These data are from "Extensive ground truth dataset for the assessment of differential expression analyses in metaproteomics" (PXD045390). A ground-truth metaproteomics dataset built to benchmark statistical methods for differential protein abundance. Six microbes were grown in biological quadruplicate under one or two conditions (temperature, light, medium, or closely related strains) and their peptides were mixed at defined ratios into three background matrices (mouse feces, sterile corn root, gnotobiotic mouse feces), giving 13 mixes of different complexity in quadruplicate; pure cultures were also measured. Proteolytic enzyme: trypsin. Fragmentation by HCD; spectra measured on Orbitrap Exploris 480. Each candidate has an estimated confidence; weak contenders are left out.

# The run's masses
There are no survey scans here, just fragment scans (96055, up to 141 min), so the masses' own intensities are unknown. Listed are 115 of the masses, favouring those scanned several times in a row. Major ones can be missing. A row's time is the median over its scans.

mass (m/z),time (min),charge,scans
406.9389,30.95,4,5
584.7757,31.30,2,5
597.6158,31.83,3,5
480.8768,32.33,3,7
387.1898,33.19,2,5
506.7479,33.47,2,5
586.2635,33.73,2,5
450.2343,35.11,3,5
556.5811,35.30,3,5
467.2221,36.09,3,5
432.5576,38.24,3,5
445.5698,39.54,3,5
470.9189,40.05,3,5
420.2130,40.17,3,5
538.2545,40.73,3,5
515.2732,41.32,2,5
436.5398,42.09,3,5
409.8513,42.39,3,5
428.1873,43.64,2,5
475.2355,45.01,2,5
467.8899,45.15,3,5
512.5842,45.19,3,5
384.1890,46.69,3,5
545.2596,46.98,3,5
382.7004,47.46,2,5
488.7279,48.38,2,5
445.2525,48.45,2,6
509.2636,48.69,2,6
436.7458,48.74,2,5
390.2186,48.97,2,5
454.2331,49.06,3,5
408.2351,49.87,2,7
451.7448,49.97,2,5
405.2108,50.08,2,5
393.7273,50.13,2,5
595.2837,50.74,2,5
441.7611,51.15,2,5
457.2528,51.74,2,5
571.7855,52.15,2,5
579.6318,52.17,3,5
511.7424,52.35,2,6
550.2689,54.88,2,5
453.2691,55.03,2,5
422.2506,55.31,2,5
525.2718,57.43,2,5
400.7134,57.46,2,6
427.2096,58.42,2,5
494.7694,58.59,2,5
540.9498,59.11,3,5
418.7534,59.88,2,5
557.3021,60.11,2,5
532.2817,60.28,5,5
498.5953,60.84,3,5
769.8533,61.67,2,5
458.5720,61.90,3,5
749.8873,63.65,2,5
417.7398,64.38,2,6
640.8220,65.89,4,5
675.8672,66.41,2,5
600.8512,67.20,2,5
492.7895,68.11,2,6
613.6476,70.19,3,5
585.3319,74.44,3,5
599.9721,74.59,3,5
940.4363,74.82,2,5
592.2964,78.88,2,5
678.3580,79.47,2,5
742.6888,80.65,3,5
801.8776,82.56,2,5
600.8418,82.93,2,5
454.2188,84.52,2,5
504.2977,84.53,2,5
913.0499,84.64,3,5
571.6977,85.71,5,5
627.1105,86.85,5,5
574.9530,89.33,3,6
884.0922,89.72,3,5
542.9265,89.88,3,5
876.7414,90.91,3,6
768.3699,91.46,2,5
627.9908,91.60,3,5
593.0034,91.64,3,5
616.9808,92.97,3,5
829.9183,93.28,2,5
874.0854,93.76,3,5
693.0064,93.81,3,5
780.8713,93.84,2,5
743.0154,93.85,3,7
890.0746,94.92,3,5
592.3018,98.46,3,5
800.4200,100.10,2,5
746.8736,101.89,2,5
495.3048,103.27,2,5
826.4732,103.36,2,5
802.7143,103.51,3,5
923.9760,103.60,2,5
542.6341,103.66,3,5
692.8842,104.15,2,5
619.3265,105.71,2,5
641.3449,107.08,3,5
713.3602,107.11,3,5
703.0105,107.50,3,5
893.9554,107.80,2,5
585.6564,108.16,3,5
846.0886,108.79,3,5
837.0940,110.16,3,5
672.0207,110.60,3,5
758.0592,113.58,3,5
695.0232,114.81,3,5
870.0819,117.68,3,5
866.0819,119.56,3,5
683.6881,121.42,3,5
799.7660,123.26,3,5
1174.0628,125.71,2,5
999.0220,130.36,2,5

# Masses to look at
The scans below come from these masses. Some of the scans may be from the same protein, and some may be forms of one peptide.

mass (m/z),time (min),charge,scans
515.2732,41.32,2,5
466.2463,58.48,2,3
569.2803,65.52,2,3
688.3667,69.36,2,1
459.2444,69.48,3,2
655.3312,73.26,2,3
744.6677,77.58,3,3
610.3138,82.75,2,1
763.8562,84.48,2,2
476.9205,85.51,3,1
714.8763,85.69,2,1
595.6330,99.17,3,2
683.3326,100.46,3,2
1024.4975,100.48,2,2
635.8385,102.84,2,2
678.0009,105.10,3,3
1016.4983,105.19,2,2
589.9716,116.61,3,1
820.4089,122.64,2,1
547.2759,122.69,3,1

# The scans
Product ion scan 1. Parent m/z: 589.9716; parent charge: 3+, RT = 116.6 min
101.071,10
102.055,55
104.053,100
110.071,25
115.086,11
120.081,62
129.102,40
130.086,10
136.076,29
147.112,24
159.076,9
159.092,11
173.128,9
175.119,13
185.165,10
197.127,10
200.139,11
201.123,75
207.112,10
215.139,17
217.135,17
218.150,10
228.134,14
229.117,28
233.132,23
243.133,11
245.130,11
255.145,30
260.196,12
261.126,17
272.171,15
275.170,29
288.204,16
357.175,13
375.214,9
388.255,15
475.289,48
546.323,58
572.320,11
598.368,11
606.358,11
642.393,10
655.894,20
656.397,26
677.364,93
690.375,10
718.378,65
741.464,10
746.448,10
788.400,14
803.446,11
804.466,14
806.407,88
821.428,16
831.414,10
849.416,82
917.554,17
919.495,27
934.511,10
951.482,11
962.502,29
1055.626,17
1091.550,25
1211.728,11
Putative peptide: KIAFEEMLEMASLGAK
How sure: 99%
Source protein: Aspartokinase (aspC, Q1MBB0, Rhizobium johnstonii)
Annotation: immonium E = 102.06 | immonium M = 104.05 | immonium F = 120.08 | y1-H2O = 129.10 | y1-NH3 = 130.09 | y1 = 147.11 | internal AS = 159.08 | y2-H2O = 200.14 | y2-NH3 = 201.12 | internal LE-CO = 215.14 | internal ML-CO = 217.14 | y2 = 218.15 | internal LE = 243.13 | internal ML = 245.13 | y3 = 275.17 | y4 = 388.26 | y5 = 475.29 | y6 = 546.32 | y7 = 677.36 | b6 = 718.38 | y8-H2O = 788.40 | y8 = 806.41 | b7-H2O = 831.41 | b7 = 849.42 | y9 = 919.50 | a8 = 934.51 | b8 = 962.50 | b9 = 1091.55

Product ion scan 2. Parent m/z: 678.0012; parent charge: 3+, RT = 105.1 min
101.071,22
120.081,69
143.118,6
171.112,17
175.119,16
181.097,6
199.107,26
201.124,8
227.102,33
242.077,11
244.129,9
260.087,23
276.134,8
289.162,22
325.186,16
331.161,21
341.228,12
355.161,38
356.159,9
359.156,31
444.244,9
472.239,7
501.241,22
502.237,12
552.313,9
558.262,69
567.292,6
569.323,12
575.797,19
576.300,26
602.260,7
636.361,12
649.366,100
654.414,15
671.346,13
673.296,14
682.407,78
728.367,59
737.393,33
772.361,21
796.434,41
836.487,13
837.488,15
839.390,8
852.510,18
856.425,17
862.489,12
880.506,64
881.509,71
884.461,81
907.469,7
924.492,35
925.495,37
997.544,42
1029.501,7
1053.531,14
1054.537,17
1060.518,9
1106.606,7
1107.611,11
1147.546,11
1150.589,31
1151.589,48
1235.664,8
Putative peptide: MGEGQVAVISGFQGLGPDNR
How sure: 99%
Source protein: Aspartokinase (aspC, Q1MBB0, Rhizobium johnstonii)
Annotation: immonium Q = 101.07 | immonium F = 120.08 | y1 = 175.12 | y2 = 289.16 | internal GLGP = 325.19 | y4 = 501.24 | y5 = 558.26 | b6 = 602.26 | y6 = 671.35 | b7 = 673.30 | y7 = 728.37 | b8 = 772.36 | y8 = 856.43 | b11 = 1029.50 | y10 = 1060.52 | y11 = 1147.55
Probable co-eluting peptide: AIRPMLPTPEQFPYTLR/3 at m/z 677.37, with b3 = 341.23 | y4 = 552.31 | b5 = 569.32 | y5 = 649.37 | b6 = 682.41 | y6 = 796.43 | b8 = 880.51 | y7 = 924.49 | y8 = 1053.53 | b10 = 1106.61 | y9 = 1150.59

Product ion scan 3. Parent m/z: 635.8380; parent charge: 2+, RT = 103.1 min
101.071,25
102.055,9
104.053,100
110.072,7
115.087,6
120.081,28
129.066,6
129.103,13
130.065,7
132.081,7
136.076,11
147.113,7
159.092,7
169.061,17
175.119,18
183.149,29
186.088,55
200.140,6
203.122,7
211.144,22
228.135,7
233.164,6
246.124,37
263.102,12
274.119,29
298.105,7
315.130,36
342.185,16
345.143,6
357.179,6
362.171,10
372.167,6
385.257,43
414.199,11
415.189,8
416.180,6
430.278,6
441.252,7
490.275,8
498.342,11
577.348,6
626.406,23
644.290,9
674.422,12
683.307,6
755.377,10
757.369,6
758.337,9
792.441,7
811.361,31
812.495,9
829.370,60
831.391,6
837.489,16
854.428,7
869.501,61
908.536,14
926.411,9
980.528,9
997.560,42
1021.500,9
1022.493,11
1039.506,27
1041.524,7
Putative peptide: SWQGWQIPIR
How sure: 99%
Source protein: Aspartokinase (aspC, Q1MBB0, Rhizobium johnstonii)
Annotation: immonium Q = 101.07 | immonium W = 159.09 | y1 = 175.12 | a2 = 246.12 | b2 = 274.12 | internal WQG = 372.17 | y3 = 385.26 | y4 = 498.34 | y5 = 626.41 | y7 = 869.50 | y8-NH3 = 980.53 | y8 = 997.56

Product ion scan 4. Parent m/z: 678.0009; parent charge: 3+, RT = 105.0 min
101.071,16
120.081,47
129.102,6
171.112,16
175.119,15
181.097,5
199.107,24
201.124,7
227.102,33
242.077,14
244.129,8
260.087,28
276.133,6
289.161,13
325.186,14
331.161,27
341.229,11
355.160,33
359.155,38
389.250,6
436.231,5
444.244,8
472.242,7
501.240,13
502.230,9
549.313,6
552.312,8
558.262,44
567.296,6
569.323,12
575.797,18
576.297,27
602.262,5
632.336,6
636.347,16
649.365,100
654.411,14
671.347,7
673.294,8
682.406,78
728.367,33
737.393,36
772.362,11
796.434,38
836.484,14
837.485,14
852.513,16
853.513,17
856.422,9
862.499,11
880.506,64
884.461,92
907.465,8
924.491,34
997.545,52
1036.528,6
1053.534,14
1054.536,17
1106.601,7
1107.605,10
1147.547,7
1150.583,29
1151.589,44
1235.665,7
Same precursor as scan 2 and at about the same time. The peaks in common include scan 2's y1, y2, y4, y5, y6, y7, y8 and y11.
Putative peptide: MGEGQVAVISGFQGLGPDNR
How sure: 99%
Source protein: Aspartokinase (aspC, Q1MBB0, Rhizobium johnstonii)
Annotation: immonium Q = 101.07 | immonium F = 120.08 | y1 = 175.12 | y2 = 289.16 | y4 = 501.24 | y5 = 558.26 | b6 = 602.26 | y6 = 671.35 | b7 = 673.29 | y7 = 728.37 | b8 = 772.36 | y8 = 856.42 | y11 = 1147.55
Probable co-eluting peptide: AIRPMLPTPEQFPYTLR/3 at m/z 677.37, with b3 = 341.23 | y3 = 389.25 | y4 = 552.31 | b5 = 569.32 | y5 = 649.37 | b6 = 682.41 | y6 = 796.43 | b8 = 880.51 | y7 = 924.49 | y8 = 1053.53 | b10 = 1106.60 | y9 = 1150.58

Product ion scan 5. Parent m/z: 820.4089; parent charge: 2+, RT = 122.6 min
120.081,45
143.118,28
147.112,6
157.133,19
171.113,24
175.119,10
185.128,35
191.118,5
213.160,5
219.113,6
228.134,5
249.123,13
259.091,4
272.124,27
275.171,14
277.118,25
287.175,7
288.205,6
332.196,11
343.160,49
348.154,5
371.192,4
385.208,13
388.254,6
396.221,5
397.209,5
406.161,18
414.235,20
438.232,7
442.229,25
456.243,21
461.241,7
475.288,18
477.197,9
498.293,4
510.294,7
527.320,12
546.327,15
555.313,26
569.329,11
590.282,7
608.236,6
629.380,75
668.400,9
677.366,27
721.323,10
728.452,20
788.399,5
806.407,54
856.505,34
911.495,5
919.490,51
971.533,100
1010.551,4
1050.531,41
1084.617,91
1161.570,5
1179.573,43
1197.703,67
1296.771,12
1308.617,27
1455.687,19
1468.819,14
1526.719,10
Compared with scan 1, this peptide measures about 128.09 Da lighter. Recurring here: that scan's y1, y3, y4, y5, y6, y7, y8 and y9. Shifted by that mass: scan 1's b6 to 590.28 (b5 here), b7 to 721.32 (b6 here).
Putative peptide: IAFEEMLEMASLGAK
How sure: 99%
Source protein: Aspartokinase (aspC, Q1MBB0, Rhizobium johnstonii)
Annotation: immonium F = 120.08 | y1 = 147.11 | a2 = 157.13 | b2 = 185.13 | y3 = 275.17 | b3 = 332.20 | internal AFE = 348.15 | y4 = 388.25 | internal FEE = 406.16 | b4 = 461.24 | y5 = 475.29 | internal AFEE = 477.20 | y6 = 546.33 | b5 = 590.28 | y7 = 677.37 | b6 = 721.32 | y8-H2O = 788.40 | y8 = 806.41 | y9 = 919.49 | y10 = 1050.53 | y11-H2O = 1161.57 | y11 = 1179.57 | y12 = 1308.62 | y13 = 1455.69 | y14 = 1526.72
Probable co-eluting peptide: AVGDVLIDQVPLMLR/2 at m/z 819.97, with b2 = 171.11 | y1 = 175.12 | b3 = 228.13 | y2 = 288.21 | b4 = 343.16 | b5 = 442.23 | b6 = 555.31 | y5 = 629.38 | b7 = 668.40 | y6 = 728.45 | y7 = 856.51 | y8 = 971.53 | b10 = 1010.55 | y9 = 1084.62 | y10 = 1197.70 | y11 = 1296.77 | y13 = 1468.82

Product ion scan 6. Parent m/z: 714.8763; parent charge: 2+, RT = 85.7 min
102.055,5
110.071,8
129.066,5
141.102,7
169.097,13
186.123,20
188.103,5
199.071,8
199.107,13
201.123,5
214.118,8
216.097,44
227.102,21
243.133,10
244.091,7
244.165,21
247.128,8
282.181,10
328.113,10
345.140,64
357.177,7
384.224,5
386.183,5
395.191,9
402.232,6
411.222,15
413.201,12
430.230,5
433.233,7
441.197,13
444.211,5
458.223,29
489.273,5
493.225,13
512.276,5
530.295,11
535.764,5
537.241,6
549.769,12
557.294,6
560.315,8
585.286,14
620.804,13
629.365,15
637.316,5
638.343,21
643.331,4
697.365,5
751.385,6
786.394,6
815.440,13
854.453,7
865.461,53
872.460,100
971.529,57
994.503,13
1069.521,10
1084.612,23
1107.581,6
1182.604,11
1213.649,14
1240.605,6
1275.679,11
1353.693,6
Putative peptide: TNELVGWVQGTPK
How sure: 99%
Source protein: Aspartokinase (aspC, Q1MBB0, Rhizobium johnstonii)
Annotation: immonium E = 102.06 | a2 = 188.10 | b2-NH3 = 199.07 | internal TP = 199.11 | b2 = 216.10 | internal EL = 243.13 | internal NE = 244.09 | y2 = 244.17 | b3-NH3 = 328.11 | b3 = 345.14 | internal NEL = 357.18 | y4-H2O = 384.22 | y4 = 402.23 | a4 = 430.23 | b4-NH3 = 441.20 | b4 = 458.22 | y5-H2O = 512.28 | y5 = 530.30 | b5 = 557.29 | y6 = 629.37 | y7 = 815.44 | y8-H2O = 854.45 | y8 = 872.46 | y9 = 971.53 | y10 = 1084.61 | y11 = 1213.65
Probable co-eluting peptide: NVGHEPHVDLAALPEPALEPAHAGSGIR/4 at m/z 714.37, with b2 = 214.12 | y5 = 489.27 | b5 = 537.24 | y6 = 560.32 | y9 = 865.46 | y10 = 994.50 | y11 = 1107.58 | b12 = 1240.61 | y13 = 1275.68 | b13 = 1353.69

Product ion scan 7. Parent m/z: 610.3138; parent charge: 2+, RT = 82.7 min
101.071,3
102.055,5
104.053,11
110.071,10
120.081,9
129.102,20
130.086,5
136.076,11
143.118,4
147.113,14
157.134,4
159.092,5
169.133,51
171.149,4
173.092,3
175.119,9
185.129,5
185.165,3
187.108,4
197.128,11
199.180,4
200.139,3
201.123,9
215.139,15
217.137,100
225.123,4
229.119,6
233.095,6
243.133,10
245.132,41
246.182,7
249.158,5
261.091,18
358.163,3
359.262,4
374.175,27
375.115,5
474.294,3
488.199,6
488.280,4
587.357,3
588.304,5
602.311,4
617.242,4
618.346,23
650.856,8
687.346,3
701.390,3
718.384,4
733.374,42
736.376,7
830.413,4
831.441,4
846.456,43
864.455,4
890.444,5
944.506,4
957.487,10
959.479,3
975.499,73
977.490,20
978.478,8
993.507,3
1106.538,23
Putative peptide: IMEIDGSDIVK
How sure: 99%
Source protein: Aspartokinase (aspC, Q1MBB0, Rhizobium johnstonii)
Annotation: immonium E = 102.06 | immonium M = 104.05 | y1-H2O = 129.10 | y1-NH3 = 130.09 | y1 = 147.11 | internal ID-CO = 201.12 | internal EI-CO = 215.14 | a2 = 217.14 | internal EI-H2O = 225.12 | internal ID = 229.12 | internal ME-CO = 233.10 | internal EI = 243.13 | b2 = 245.13 | y2 = 246.18 | internal ME = 261.09 | internal EID = 358.16 | y3 = 359.26 | b3 = 374.18 | internal DGSD = 375.12 | y4 = 474.29 | y6 = 618.35 | y7 = 733.37 | y8 = 846.46 | y9-H2O = 957.49 | y9 = 975.50 | y10 = 1106.54

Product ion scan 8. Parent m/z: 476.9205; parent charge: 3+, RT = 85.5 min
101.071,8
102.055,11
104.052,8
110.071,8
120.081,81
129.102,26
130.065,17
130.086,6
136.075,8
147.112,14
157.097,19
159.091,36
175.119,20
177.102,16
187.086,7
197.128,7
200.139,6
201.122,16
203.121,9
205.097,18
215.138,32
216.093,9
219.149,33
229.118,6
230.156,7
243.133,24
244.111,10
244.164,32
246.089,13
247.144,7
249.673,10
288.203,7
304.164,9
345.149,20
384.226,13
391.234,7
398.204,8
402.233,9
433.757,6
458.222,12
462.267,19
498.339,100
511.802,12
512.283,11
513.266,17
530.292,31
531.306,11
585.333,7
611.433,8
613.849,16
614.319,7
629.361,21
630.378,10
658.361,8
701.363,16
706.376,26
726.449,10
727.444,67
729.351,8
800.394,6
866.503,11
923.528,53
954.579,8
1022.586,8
Same neutral mass as scan 6, in a different charge state and at about the same time. The peaks in common include scan 6's b4, y2, y4, y5 and y6.
Putative peptide: TNELVGWVQGTPK
How sure: 99%
Source protein: Aspartokinase (aspC, Q1MBB0, Rhizobium johnstonii)
Annotation: immonium Q = 101.07 | immonium E = 102.06 | y1-H2O = 129.10 | y1-NH3 = 130.09 | y1 = 147.11 | immonium W = 159.09 | y2 = 244.16 | y4-H2O = 384.23 | y4 = 402.23 | b4 = 458.22 | y5-H2O = 512.28 | y5-NH3 = 513.27 | y5 = 530.29 | b6 = 614.32 | y6 = 629.36 | b7 = 800.39

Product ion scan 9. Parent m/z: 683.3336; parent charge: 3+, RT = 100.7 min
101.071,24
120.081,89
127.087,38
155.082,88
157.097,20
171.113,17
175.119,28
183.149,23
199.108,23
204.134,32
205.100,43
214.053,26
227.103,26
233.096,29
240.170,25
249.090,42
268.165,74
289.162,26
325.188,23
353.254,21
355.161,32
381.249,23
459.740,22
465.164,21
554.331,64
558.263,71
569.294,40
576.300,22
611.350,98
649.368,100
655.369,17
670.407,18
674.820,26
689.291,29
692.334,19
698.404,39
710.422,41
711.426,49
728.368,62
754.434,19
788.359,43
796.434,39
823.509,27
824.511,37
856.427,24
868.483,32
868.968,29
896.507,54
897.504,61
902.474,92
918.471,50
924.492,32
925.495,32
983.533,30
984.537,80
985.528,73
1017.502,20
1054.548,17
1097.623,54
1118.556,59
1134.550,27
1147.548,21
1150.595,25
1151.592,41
Against scan 2, the neutral mass is about 16.00 Da heavier. Recurring here: scan 2's y1, y2, y5, y7, y8 and y11. Moved by the same mass: scan 2's b7 to 689.29, b8 to 788.36.
Putative peptide: M[Oxidation]GEGQVAVISGFQGLGPDNR
How sure: 90%
Source protein: Aspartokinase (aspC, Q1MBB0, Rhizobium johnstonii)
Annotation: immonium Q = 101.07 | immonium F = 120.08 | y1 = 175.12 | y2 = 289.16 | y5 = 558.26 | b7 = 689.29 | y7 = 728.37 | b8 = 788.36 | y8 = 856.43 | y11 = 1147.55
Probable co-eluting peptide: GPILC[Carbamidomethyl]LVGPPGVGK/2 at m/z 682.39, with b2 = 155.08 | y2 = 204.13 | b3 = 268.17 | b4 = 381.25 | y6 = 554.33 | y7 = 611.35 | y8 = 710.42 | y10 = 983.53

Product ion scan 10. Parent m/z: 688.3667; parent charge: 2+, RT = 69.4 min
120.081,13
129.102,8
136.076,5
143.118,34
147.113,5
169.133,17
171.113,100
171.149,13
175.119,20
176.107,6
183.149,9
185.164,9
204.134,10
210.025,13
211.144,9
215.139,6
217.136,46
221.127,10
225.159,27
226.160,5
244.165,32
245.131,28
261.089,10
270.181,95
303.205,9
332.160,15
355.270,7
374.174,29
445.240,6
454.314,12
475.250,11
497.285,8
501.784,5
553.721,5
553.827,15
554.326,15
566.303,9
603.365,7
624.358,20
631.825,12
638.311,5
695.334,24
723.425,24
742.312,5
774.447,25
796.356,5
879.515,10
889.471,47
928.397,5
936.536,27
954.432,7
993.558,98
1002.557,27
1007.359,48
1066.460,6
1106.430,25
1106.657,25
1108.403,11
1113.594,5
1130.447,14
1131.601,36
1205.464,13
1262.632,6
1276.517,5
Relative to scan 7, this peptide measures about 156.11 Da heavier. The peaks in common include scan 7's b2 and b3. Moved by the same mass: that scan's y6 to 774.45 (y7 here), y7 to 889.47 (y8 here), y8 to 1002.56 (y9 here), y9 to 1131.60 (y10 here), y10 to 1262.63 (y11 here).
Putative peptide: IMEIDGSDIVKR
How sure: 99%
Source protein: Aspartokinase (aspC, Q1MBB0, Rhizobium johnstonii)
Annotation: y1 = 175.12 | a2 = 217.14 | b2 = 245.13 | b3 = 374.17 | y8++ = 445.24 | y9++ = 501.78 | y10++ = 566.30 | y11++ = 631.83 | y7 = 774.45 | y8 = 889.47 | y9 = 1002.56 | y10-H2O = 1113.59 | y10 = 1131.60 | y11 = 1262.63
Probable co-eluting peptide: VAVIGGGVVGLHAAR/2 at m/z 688.41, with b2 = 171.11 | b3 = 270.18 | b7 = 554.33 | y6 = 624.36 | y7 = 723.43 | y9 = 879.52 | y10 = 936.54 | y11 = 993.56

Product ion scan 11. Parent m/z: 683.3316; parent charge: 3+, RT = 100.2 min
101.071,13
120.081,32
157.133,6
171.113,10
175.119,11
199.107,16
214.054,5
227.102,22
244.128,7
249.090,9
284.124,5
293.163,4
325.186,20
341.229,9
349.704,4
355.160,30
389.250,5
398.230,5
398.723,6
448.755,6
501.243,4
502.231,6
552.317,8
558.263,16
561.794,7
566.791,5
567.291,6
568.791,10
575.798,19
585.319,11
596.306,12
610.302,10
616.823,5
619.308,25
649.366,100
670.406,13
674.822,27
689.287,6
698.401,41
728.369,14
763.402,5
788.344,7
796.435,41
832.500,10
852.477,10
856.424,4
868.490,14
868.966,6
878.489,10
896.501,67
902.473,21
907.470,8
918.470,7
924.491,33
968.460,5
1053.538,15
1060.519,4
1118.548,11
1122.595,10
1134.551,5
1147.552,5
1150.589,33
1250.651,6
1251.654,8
The same precursor as scan 9 and at about the same time. Shared peaks include that scan's b7, y1, y5, y7, y8 and y11.
Putative peptide: M[Oxidation]GEGQVAVISGFQGLGPDNR
How sure: 90%
Source protein: Aspartokinase (aspC, Q1MBB0, Rhizobium johnstonii)
Annotation: immonium Q = 101.07 | immonium F = 120.08 | y1 = 175.12 | y4 = 501.24 | y5 = 558.26 | b7 = 689.29 | y7 = 728.37 | y8 = 856.42 | y10 = 1060.52 | y11 = 1147.55
Probable co-eluting peptide: AIRPM[Oxidation]LPTPEQFPYTLR/3 at m/z 682.70, with b3 = 341.23 | y3 = 389.25 | y4 = 552.32 | b5 = 585.32 | y5 = 649.37 | b6 = 698.40 | y6 = 796.44 | b8 = 896.50 | y7 = 924.49 | y8 = 1053.54 | b10 = 1122.60 | y9 = 1150.59 | b11 = 1250.65

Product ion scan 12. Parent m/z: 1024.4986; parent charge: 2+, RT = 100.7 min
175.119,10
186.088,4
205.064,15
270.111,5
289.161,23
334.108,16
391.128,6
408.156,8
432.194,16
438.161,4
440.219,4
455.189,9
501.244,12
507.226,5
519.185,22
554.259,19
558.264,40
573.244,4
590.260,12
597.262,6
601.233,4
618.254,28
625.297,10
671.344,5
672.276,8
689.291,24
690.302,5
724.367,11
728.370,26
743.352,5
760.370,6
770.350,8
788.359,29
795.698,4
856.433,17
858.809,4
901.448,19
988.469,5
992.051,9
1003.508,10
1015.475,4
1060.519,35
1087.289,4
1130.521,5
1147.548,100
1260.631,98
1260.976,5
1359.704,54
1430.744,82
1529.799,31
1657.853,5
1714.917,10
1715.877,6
The same neutral mass as scan 9, in a different charge state and at about the same time. Shared peaks include that scan's b7, b8, y1, y2, y5, y7, y8 and y11.
Putative peptide: M[Oxidation]GEGQVAVISGFQGLGPDNR
How sure: 99%
Source protein: Aspartokinase (aspC, Q1MBB0, Rhizobium johnstonii)
Annotation: y1 = 175.12 | internal GQ = 186.09 | b2 = 205.06 | b3-CH4SO = 270.11 | y2 = 289.16 | b3 = 334.11 | b4 = 391.13 | b5-CH4SO = 455.19 | y4 = 501.24 | b5 = 519.19 | b6-CH4SO = 554.26 | y5 = 558.26 | a6 = 590.26 | b6-NH3 = 601.23 | b6 = 618.25 | b7-CH4SO = 625.30 | y6 = 671.34 | b7-NH3 = 672.28 | b7 = 689.29 | b8-CH4SO = 724.37 | y7 = 728.37 | a8 = 760.37 | b8-H2O = 770.35 | b8 = 788.36 | y8 = 856.43 | b9 = 901.45 | b10 = 988.47 | y9 = 1003.51 | precursor-H2O++ = 1015.48 | y10 = 1060.52 | y11-NH3 = 1130.52 | y11 = 1147.55 | y12 = 1260.63 | y13 = 1359.70 | y14 = 1430.74 | y15 = 1529.80 | y16 = 1657.85 | y17 = 1714.92

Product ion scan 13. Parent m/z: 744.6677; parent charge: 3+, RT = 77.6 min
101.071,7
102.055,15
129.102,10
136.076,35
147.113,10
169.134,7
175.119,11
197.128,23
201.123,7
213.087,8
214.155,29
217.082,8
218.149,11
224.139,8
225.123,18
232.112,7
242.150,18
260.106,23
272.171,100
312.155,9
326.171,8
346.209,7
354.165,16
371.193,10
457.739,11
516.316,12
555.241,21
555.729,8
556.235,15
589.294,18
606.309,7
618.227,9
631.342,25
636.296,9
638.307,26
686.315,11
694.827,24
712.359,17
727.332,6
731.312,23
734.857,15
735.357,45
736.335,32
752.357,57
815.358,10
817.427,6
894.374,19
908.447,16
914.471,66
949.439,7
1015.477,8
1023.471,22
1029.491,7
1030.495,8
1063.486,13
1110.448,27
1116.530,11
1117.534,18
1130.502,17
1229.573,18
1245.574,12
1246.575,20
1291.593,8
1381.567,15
Putative peptide: ADRC[Carbamidomethyl]DIYTDVDGVYTTDPR
How sure: 99%
Source protein: Aspartokinase (aspC, Q1MBB0, Rhizobium johnstonii)
Annotation: immonium Y = 136.08 | y1 = 175.12 | y2 = 272.17 | b9++ = 555.73 | y5 = 589.29 | b5 = 618.23 | b6 = 731.31 | y6 = 752.36 | b7 = 894.37 | y8 = 908.45 | y9 = 1023.47 | b9 = 1110.45 | b12 = 1381.57
Probable co-eluting peptide: QLESDPWDGIQAK/2 at m/z 743.86, with y1 = 147.11 | y2 = 218.15 | b2 = 242.15 | y3 = 346.21 | b3 = 371.19 | y5 = 516.32 | y6 = 631.34 | y8 = 914.47 | y10 = 1116.53 | y11 = 1245.57

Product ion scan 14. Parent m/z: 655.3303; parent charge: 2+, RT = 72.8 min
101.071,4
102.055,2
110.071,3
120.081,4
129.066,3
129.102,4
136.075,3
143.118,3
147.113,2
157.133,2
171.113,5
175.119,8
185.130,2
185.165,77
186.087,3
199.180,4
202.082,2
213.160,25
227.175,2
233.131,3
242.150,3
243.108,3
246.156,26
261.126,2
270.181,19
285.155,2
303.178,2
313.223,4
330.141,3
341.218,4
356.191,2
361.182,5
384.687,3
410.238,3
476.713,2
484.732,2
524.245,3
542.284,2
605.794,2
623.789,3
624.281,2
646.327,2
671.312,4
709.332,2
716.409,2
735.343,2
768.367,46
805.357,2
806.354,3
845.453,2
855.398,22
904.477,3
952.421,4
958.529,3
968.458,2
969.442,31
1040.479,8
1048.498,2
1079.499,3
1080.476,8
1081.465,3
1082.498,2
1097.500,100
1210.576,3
Putative peptide: VIGANSPFYDAR
How sure: 99%
Source protein: Aspartokinase (aspC, Q1MBB0, Rhizobium johnstonii)
Annotation: internal GA-CO = 101.07 | immonium F = 120.08 | internal GA = 129.07 | immonium Y = 136.08 | internal IG-CO = 143.12 | internal IG = 171.11 | y1 = 175.12 | a2 = 185.17 | internal AN = 186.09 | internal NS = 202.08 | b2 = 213.16 | internal IGA = 242.15 | internal GAN = 243.11 | y2 = 246.16 | b3 = 270.18 | a4 = 313.22 | internal GANS = 330.14 | b4 = 341.22 | internal IGAN = 356.19 | y3 = 361.18 | y6++ = 384.69 | y8-NH3++ = 476.71 | y4 = 524.25 | y11++ = 605.79 | precursor-H2O++ = 646.33 | y5 = 671.31 | y6 = 768.37 | y7 = 855.40 | y8-NH3 = 952.42 | y8 = 969.44 | y9 = 1040.48 | y10-NH3 = 1080.48 | y10 = 1097.50 | y11 = 1210.58

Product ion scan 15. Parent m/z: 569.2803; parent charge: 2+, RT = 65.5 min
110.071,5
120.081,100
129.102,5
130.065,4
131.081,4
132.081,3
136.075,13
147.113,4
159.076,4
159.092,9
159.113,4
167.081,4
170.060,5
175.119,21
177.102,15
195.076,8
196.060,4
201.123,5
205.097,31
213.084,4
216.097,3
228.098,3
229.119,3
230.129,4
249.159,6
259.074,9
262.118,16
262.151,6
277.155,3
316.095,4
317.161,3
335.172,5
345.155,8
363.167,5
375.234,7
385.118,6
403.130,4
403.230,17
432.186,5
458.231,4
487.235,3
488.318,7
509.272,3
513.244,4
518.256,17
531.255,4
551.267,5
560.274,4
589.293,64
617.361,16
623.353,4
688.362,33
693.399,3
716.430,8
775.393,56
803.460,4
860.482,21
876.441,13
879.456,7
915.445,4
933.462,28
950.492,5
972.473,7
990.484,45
Putative peptide: FGGTSVADLDR
How sure: 99%
Source protein: Aspartokinase (aspC, Q1MBB0, Rhizobium johnstonii)
Annotation: immonium F = 120.08 | internal GT-CO = 131.08 | internal GT = 159.08 | y1 = 175.12 | a2 = 177.10 | internal DL-CO = 201.12 | b2 = 205.10 | internal GGT = 216.10 | internal DL = 229.12 | b3 = 262.12 | a4 = 335.17 | b4-H2O = 345.16 | b4 = 363.17 | y3 = 403.23 | b5-H2O = 432.19 | y9-H2O++ = 458.23 | y10-NH3++ = 487.24 | y4 = 518.26 | b6-H2O = 531.26 | precursor-H2O++ = 560.27 | y5 = 589.29 | y6 = 688.36 | y7 = 775.39 | y8 = 876.44 | y9-H2O = 915.45 | y9 = 933.46 | y10-H2O = 972.47 | y10 = 990.48

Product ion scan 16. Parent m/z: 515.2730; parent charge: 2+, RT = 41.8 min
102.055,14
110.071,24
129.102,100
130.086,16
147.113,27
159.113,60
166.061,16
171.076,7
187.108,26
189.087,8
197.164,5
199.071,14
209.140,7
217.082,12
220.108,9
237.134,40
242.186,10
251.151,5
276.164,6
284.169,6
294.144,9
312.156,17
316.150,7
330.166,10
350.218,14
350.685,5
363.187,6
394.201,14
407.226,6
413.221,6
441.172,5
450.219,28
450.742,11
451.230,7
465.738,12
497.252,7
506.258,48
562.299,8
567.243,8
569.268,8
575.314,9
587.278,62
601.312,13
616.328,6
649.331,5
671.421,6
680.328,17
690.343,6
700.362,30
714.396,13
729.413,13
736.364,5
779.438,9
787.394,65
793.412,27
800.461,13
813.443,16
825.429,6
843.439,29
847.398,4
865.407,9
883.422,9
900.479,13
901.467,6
Putative peptide: SVELAM[Oxidation]VHK
How sure: 90%
Source protein: Aspartokinase (aspC, Q1MBB0, Rhizobium johnstonii)
Annotation: immonium E = 102.06 | immonium H = 110.07 | y1-H2O = 129.10 | y1-NH3 = 130.09 | y1 = 147.11 | a2 = 159.11 | b2 = 187.11 | y2 = 284.17 | b3 = 316.15 | y7-H2O++ = 413.22 | y5 = 601.31 | y6 = 714.40 | y7-CH4SO = 779.44 | y7-H2O = 825.43 | y7 = 843.44
Probable co-eluting peptide: KLPDAVETR/2 at m/z 514.79, with b2 = 242.19 | y2 = 276.16 | y5 = 575.31 | y6 = 690.34 | y7 = 787.39 | y8 = 900.48

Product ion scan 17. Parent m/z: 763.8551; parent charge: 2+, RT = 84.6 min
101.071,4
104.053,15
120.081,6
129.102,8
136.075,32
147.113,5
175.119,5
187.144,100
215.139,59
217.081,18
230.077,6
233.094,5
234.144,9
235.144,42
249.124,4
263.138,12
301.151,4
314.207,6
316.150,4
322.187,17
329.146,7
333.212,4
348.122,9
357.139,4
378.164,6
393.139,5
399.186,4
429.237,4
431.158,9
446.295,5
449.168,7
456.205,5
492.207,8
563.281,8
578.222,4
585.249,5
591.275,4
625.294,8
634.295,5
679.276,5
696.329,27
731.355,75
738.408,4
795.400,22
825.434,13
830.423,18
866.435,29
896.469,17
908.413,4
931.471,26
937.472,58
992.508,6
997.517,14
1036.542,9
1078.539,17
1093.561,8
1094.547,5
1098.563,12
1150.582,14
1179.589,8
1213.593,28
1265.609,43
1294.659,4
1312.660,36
Putative peptide: TDMTFTVPSGDVEK
How sure: 99%
Source protein: Aspartokinase (aspC, Q1MBB0, Rhizobium johnstonii)
Annotation: immonium M = 104.05 | immonium F = 120.08 | y1-H2O = 129.10 | y1 = 147.11 | b2 = 217.08 | b3 = 348.12 | internal PSGD = 357.14 | b4-H2O = 431.16 | b4 = 449.17 | internal PSGDV = 456.21 | b5-H2O = 578.22 | internal PSGDVE = 585.25 | b6-H2O = 679.28 | y7 = 731.36 | y8 = 830.42 | y9 = 931.47 | y10 = 1078.54 | y11 = 1179.59
Probable co-eluting peptide: TIVDTTASYELVSK/2 at m/z 763.90, with b2 = 215.14 | y2 = 234.14 | b3 = 314.21 | y3 = 333.21 | y4 = 446.30 | y7 = 825.43 | y8 = 896.47 | y9 = 997.52 | y10 = 1098.56 | y11 = 1213.59 | y12 = 1312.66

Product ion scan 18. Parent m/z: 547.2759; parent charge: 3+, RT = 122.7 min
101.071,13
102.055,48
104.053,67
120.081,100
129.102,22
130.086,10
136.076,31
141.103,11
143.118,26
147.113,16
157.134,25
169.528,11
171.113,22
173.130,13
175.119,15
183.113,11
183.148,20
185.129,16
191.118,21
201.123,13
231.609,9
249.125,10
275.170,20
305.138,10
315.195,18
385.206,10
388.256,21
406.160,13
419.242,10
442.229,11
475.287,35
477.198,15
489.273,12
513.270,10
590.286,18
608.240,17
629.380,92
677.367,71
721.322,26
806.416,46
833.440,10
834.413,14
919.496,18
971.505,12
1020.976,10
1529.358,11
The same neutral mass as scan 5, in a different charge state and at about the same time. Recurring here: scan 5's b6, y1, y3, y4, y5, y7, y8 and y9.
Putative peptide: IAFEEMLEMASLGAK
How sure: 99%
Source protein: Aspartokinase (aspC, Q1MBB0, Rhizobium johnstonii)
Annotation: immonium E = 102.06 | immonium M = 104.05 | immonium F = 120.08 | y1-H2O = 129.10 | y1-NH3 = 130.09 | internal LG-CO = 143.12 | y1 = 147.11 | a2 = 157.13 | internal LG = 171.11 | b2 = 185.13 | y2-NH3 = 201.12 | y3 = 275.17 | y4 = 388.26 | internal FEE = 406.16 | y5 = 475.29 | internal AFEE = 477.20 | b5 = 590.29 | y7 = 677.37 | b6 = 721.32 | y8 = 806.42 | b7 = 834.41 | y9 = 919.50

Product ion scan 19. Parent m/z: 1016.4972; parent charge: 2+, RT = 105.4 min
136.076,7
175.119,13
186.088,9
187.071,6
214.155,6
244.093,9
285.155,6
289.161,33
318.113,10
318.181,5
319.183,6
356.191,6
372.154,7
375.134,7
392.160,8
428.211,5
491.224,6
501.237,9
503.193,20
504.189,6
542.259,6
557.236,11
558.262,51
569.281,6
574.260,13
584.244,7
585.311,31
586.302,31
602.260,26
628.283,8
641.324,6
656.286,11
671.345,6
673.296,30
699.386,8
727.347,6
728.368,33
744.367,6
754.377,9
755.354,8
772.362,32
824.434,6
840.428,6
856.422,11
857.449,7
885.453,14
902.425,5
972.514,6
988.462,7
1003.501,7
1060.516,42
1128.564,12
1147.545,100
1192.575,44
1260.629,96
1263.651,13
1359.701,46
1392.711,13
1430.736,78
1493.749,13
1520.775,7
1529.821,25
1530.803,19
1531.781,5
Same neutral mass as scan 4, at another charge and at about the same time. The peaks in common include scan 4's y1, y2, y4, y5, y6, y7, y8 and y11.
Putative peptide: MGEGQVAVISGFQGLGPDNR
How sure: 99%
Source protein: Aspartokinase (aspC, Q1MBB0, Rhizobium johnstonii)
Annotation: y1 = 175.12 | internal GQ = 186.09 | internal GE = 187.07 | internal GEG = 244.09 | internal GQV = 285.16 | y2 = 289.16 | b3 = 318.11 | internal GQVA = 356.19 | b4 = 375.13 | y4 = 501.24 | b5 = 503.19 | y5 = 558.26 | b6-H2O = 584.24 | b6 = 602.26 | y6 = 671.35 | b7 = 673.30 | y7 = 728.37 | a8 = 744.37 | b8 = 772.36 | y8 = 856.42 | a9 = 857.45 | b9 = 885.45 | y9 = 1003.50 | y10 = 1060.52 | y11 = 1147.55 | y12 = 1260.63 | y13 = 1359.70 | y14 = 1430.74 | y15 = 1529.82

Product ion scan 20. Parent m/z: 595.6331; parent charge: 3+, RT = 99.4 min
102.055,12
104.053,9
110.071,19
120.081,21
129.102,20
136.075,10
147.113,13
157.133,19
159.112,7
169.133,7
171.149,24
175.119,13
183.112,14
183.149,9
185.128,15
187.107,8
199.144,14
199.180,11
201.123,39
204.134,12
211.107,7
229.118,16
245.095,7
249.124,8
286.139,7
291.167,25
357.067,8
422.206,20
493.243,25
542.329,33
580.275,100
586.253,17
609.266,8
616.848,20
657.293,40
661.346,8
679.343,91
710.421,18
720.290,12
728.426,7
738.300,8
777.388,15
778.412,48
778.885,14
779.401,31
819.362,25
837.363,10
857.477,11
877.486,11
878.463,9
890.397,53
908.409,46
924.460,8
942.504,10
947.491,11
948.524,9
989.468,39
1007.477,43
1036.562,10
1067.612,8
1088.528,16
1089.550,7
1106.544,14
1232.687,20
Putative peptide: EVDAGHEVAVVVSAMSGK
How sure: 99%
Source protein: Aspartokinase (aspC, Q1MBB0, Rhizobium johnstonii)
Annotation: a1 = 102.06 | immonium M = 104.05 | immonium H = 110.07 | y1-H2O = 129.10 | y1 = 147.11 | internal VV-CO = 171.15 | y2-NH3 = 187.11 | internal VV = 199.14 | a2 = 201.12 | y2 = 204.13 | b2-H2O = 211.11 | b2 = 229.12 | internal VDA = 286.14 | y3 = 291.17 | y4 = 422.21 | y5 = 493.24 | y6 = 580.28 | b6 = 609.27 | y7 = 679.34 | b7-H2O = 720.29 | b7 = 738.30 | y8 = 778.41 | y16++ = 778.89 | b8-H2O = 819.36 | y9 = 877.49 | b9-H2O = 890.40 | b9 = 908.41 | y10 = 948.52 | b10-H2O = 989.47 | b10 = 1007.48 | b11-H2O = 1088.53 | b11 = 1106.54
Probable co-eluting peptide: NRAEDAPIGLIPVDSLYSPVKK/4 at m/z 596.33, with b5 = 586.25 | b6 = 657.29 | y9 = 1036.56 | y11 = 1232.69

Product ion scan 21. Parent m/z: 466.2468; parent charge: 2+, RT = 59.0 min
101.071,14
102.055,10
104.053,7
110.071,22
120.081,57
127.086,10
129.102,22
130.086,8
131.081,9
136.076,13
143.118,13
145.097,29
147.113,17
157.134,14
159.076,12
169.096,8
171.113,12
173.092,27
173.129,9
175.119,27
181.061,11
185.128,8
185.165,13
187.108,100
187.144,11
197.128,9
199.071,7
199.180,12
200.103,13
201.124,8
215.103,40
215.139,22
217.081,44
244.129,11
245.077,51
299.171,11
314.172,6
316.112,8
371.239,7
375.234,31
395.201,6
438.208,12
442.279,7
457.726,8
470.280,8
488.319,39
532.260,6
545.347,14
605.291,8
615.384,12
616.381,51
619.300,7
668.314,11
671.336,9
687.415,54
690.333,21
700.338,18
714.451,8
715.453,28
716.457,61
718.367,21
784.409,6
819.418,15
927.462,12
Putative peptide: DEAQISLR
How sure: 98%
Source protein: Aspartokinase (aspC, Q1MBB0, Rhizobium johnstonii)
Annotation: immonium Q = 101.07 | immonium E = 102.06 | y1 = 175.12 | a2 = 217.08 | b2 = 245.08 | b3 = 316.11 | y3 = 375.23 | y4 = 488.32 | y5 = 616.38 | y6 = 687.42

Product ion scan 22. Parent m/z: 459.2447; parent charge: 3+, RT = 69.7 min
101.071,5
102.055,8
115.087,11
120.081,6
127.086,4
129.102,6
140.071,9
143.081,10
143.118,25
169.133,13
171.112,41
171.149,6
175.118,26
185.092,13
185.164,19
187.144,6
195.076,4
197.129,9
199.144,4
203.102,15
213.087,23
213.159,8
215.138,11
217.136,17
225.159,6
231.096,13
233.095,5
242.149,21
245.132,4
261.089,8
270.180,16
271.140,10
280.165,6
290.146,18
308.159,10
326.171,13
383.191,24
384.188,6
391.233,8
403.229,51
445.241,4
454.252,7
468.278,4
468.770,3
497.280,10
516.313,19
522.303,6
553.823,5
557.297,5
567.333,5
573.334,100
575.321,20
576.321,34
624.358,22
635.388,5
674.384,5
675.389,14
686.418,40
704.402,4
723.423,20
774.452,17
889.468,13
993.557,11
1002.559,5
Same neutral mass as scan 10, in a different charge state and at about the same time. Recurring here: that scan's b2, y1, y7, y8, y8++ and y9.
Putative peptide: IMEIDGSDIVKR
How sure: 80%
Source protein: Aspartokinase (aspC, Q1MBB0, Rhizobium johnstonii), if the peptide is right
Annotation: immonium E = 102.06 | y1 = 175.12 | a2 = 217.14 | b2 = 245.13 | y8++ = 445.24 | y10-H2O++ = 557.30 | y7 = 774.45 | y8 = 889.47 | y9 = 1002.56
Probable co-eluting peptide: VAVIGGGVVGLHAAR/3 at m/z 459.28, with b2 = 171.11 | b3 = 270.18 | y4 = 454.25 | y5 = 567.33 | y6 = 624.36 | y7 = 723.42 | y11 = 993.56

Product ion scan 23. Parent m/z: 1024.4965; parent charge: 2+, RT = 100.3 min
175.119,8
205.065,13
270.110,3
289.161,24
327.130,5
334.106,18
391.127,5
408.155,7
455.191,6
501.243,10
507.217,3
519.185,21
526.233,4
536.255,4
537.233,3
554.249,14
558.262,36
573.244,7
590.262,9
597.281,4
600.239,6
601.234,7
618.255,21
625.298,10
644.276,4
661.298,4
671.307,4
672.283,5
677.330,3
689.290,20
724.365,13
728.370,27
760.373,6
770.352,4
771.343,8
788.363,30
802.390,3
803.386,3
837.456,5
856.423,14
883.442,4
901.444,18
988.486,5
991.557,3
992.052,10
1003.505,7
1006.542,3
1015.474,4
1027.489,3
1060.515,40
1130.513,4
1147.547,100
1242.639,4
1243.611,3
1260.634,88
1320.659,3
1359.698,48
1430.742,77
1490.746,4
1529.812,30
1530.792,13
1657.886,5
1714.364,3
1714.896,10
Same neutral mass as scan 9, in a different charge state and at about the same time. Shared peaks include that scan's b7, b8, y1, y2, y5, y7, y8 and y11.
Putative peptide: M[Oxidation]GEGQVAVISGFQGLGPDNR
How sure: 99%
Source protein: Aspartokinase (aspC, Q1MBB0, Rhizobium johnstonii)
Annotation: y1 = 175.12 | b2 = 205.07 | b3-CH4SO = 270.11 | y2 = 289.16 | b4-CH4SO = 327.13 | b3 = 334.11 | b4 = 391.13 | b5-CH4SO = 455.19 | y4 = 501.24 | b5 = 519.19 | y5 = 558.26 | a6 = 590.26 | b6-H2O = 600.24 | b6-NH3 = 601.23 | b6 = 618.26 | b7-CH4SO = 625.30 | a7 = 661.30 | b7 = 689.29 | b8-CH4SO = 724.37 | y7 = 728.37 | b8-H2O = 770.35 | b8-NH3 = 771.34 | b8 = 788.36 | y8 = 856.42 | b9-H2O = 883.44 | b9 = 901.44 | b10 = 988.49 | y9 = 1003.51 | b11-H2O = 1027.49 | y10 = 1060.52 | y11-NH3 = 1130.51 | y11 = 1147.55 | y12-H2O = 1242.64 | y12-NH3 = 1243.61 | y12 = 1260.63 | y13 = 1359.70 | y14 = 1430.74 | b15 = 1490.75 | y15 = 1529.81 | y16 = 1657.89 | y17 = 1714.90

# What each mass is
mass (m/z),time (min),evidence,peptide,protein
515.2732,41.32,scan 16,SVELAM[Oxidation]VHK,aspC
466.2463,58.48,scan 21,DEAQISLR,aspC
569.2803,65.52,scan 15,FGGTSVADLDR,aspC
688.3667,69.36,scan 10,IMEIDGSDIVKR,aspC
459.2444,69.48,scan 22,IMEIDGSDIVKR (uncertain),"aspC, if the peptide is right"
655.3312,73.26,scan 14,VIGANSPFYDAR,aspC
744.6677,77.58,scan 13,ADRC[Carbamidomethyl]DIYTDVDGVYTTDPR,aspC
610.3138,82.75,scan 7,IMEIDGSDIVK,aspC
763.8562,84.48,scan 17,TDMTFTVPSGDVEK,aspC
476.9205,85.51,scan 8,TNELVGWVQGTPK,aspC
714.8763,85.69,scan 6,TNELVGWVQGTPK,aspC
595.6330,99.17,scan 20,EVDAGHEVAVVVSAMSGK,aspC
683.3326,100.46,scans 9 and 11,M[Oxidation]GEGQVAVISGFQGLGPDNR,aspC
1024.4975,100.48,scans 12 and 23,M[Oxidation]GEGQVAVISGFQGLGPDNR,aspC
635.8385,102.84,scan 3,SWQGWQIPIR,aspC
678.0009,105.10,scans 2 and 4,MGEGQVAVISGFQGLGPDNR,aspC
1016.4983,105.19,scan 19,MGEGQVAVISGFQGLGPDNR,aspC
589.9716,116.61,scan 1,KIAFEEMLEMASLGAK,aspC
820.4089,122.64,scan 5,IAFEEMLEMASLGAK,aspC
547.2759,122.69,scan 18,IAFEEMLEMASLGAK,aspC

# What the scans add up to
- Scans 1, 2, 3, 4, 5, 6, 7, 8, 9, 10, 11, 12, 13, 14, 15, 16, 17, 18, 19, 20, 21 and 23: 14 peptides of Aspartokinase (aspC, Q1MBB0, Rhizobium johnstonii). These scans cover residues 8-18, 29-71, 101-110, 120-151, 173-191, 201-216, 222-230, 278-285 and 322-335 of its 424 residues. Scan 22 may belong here too.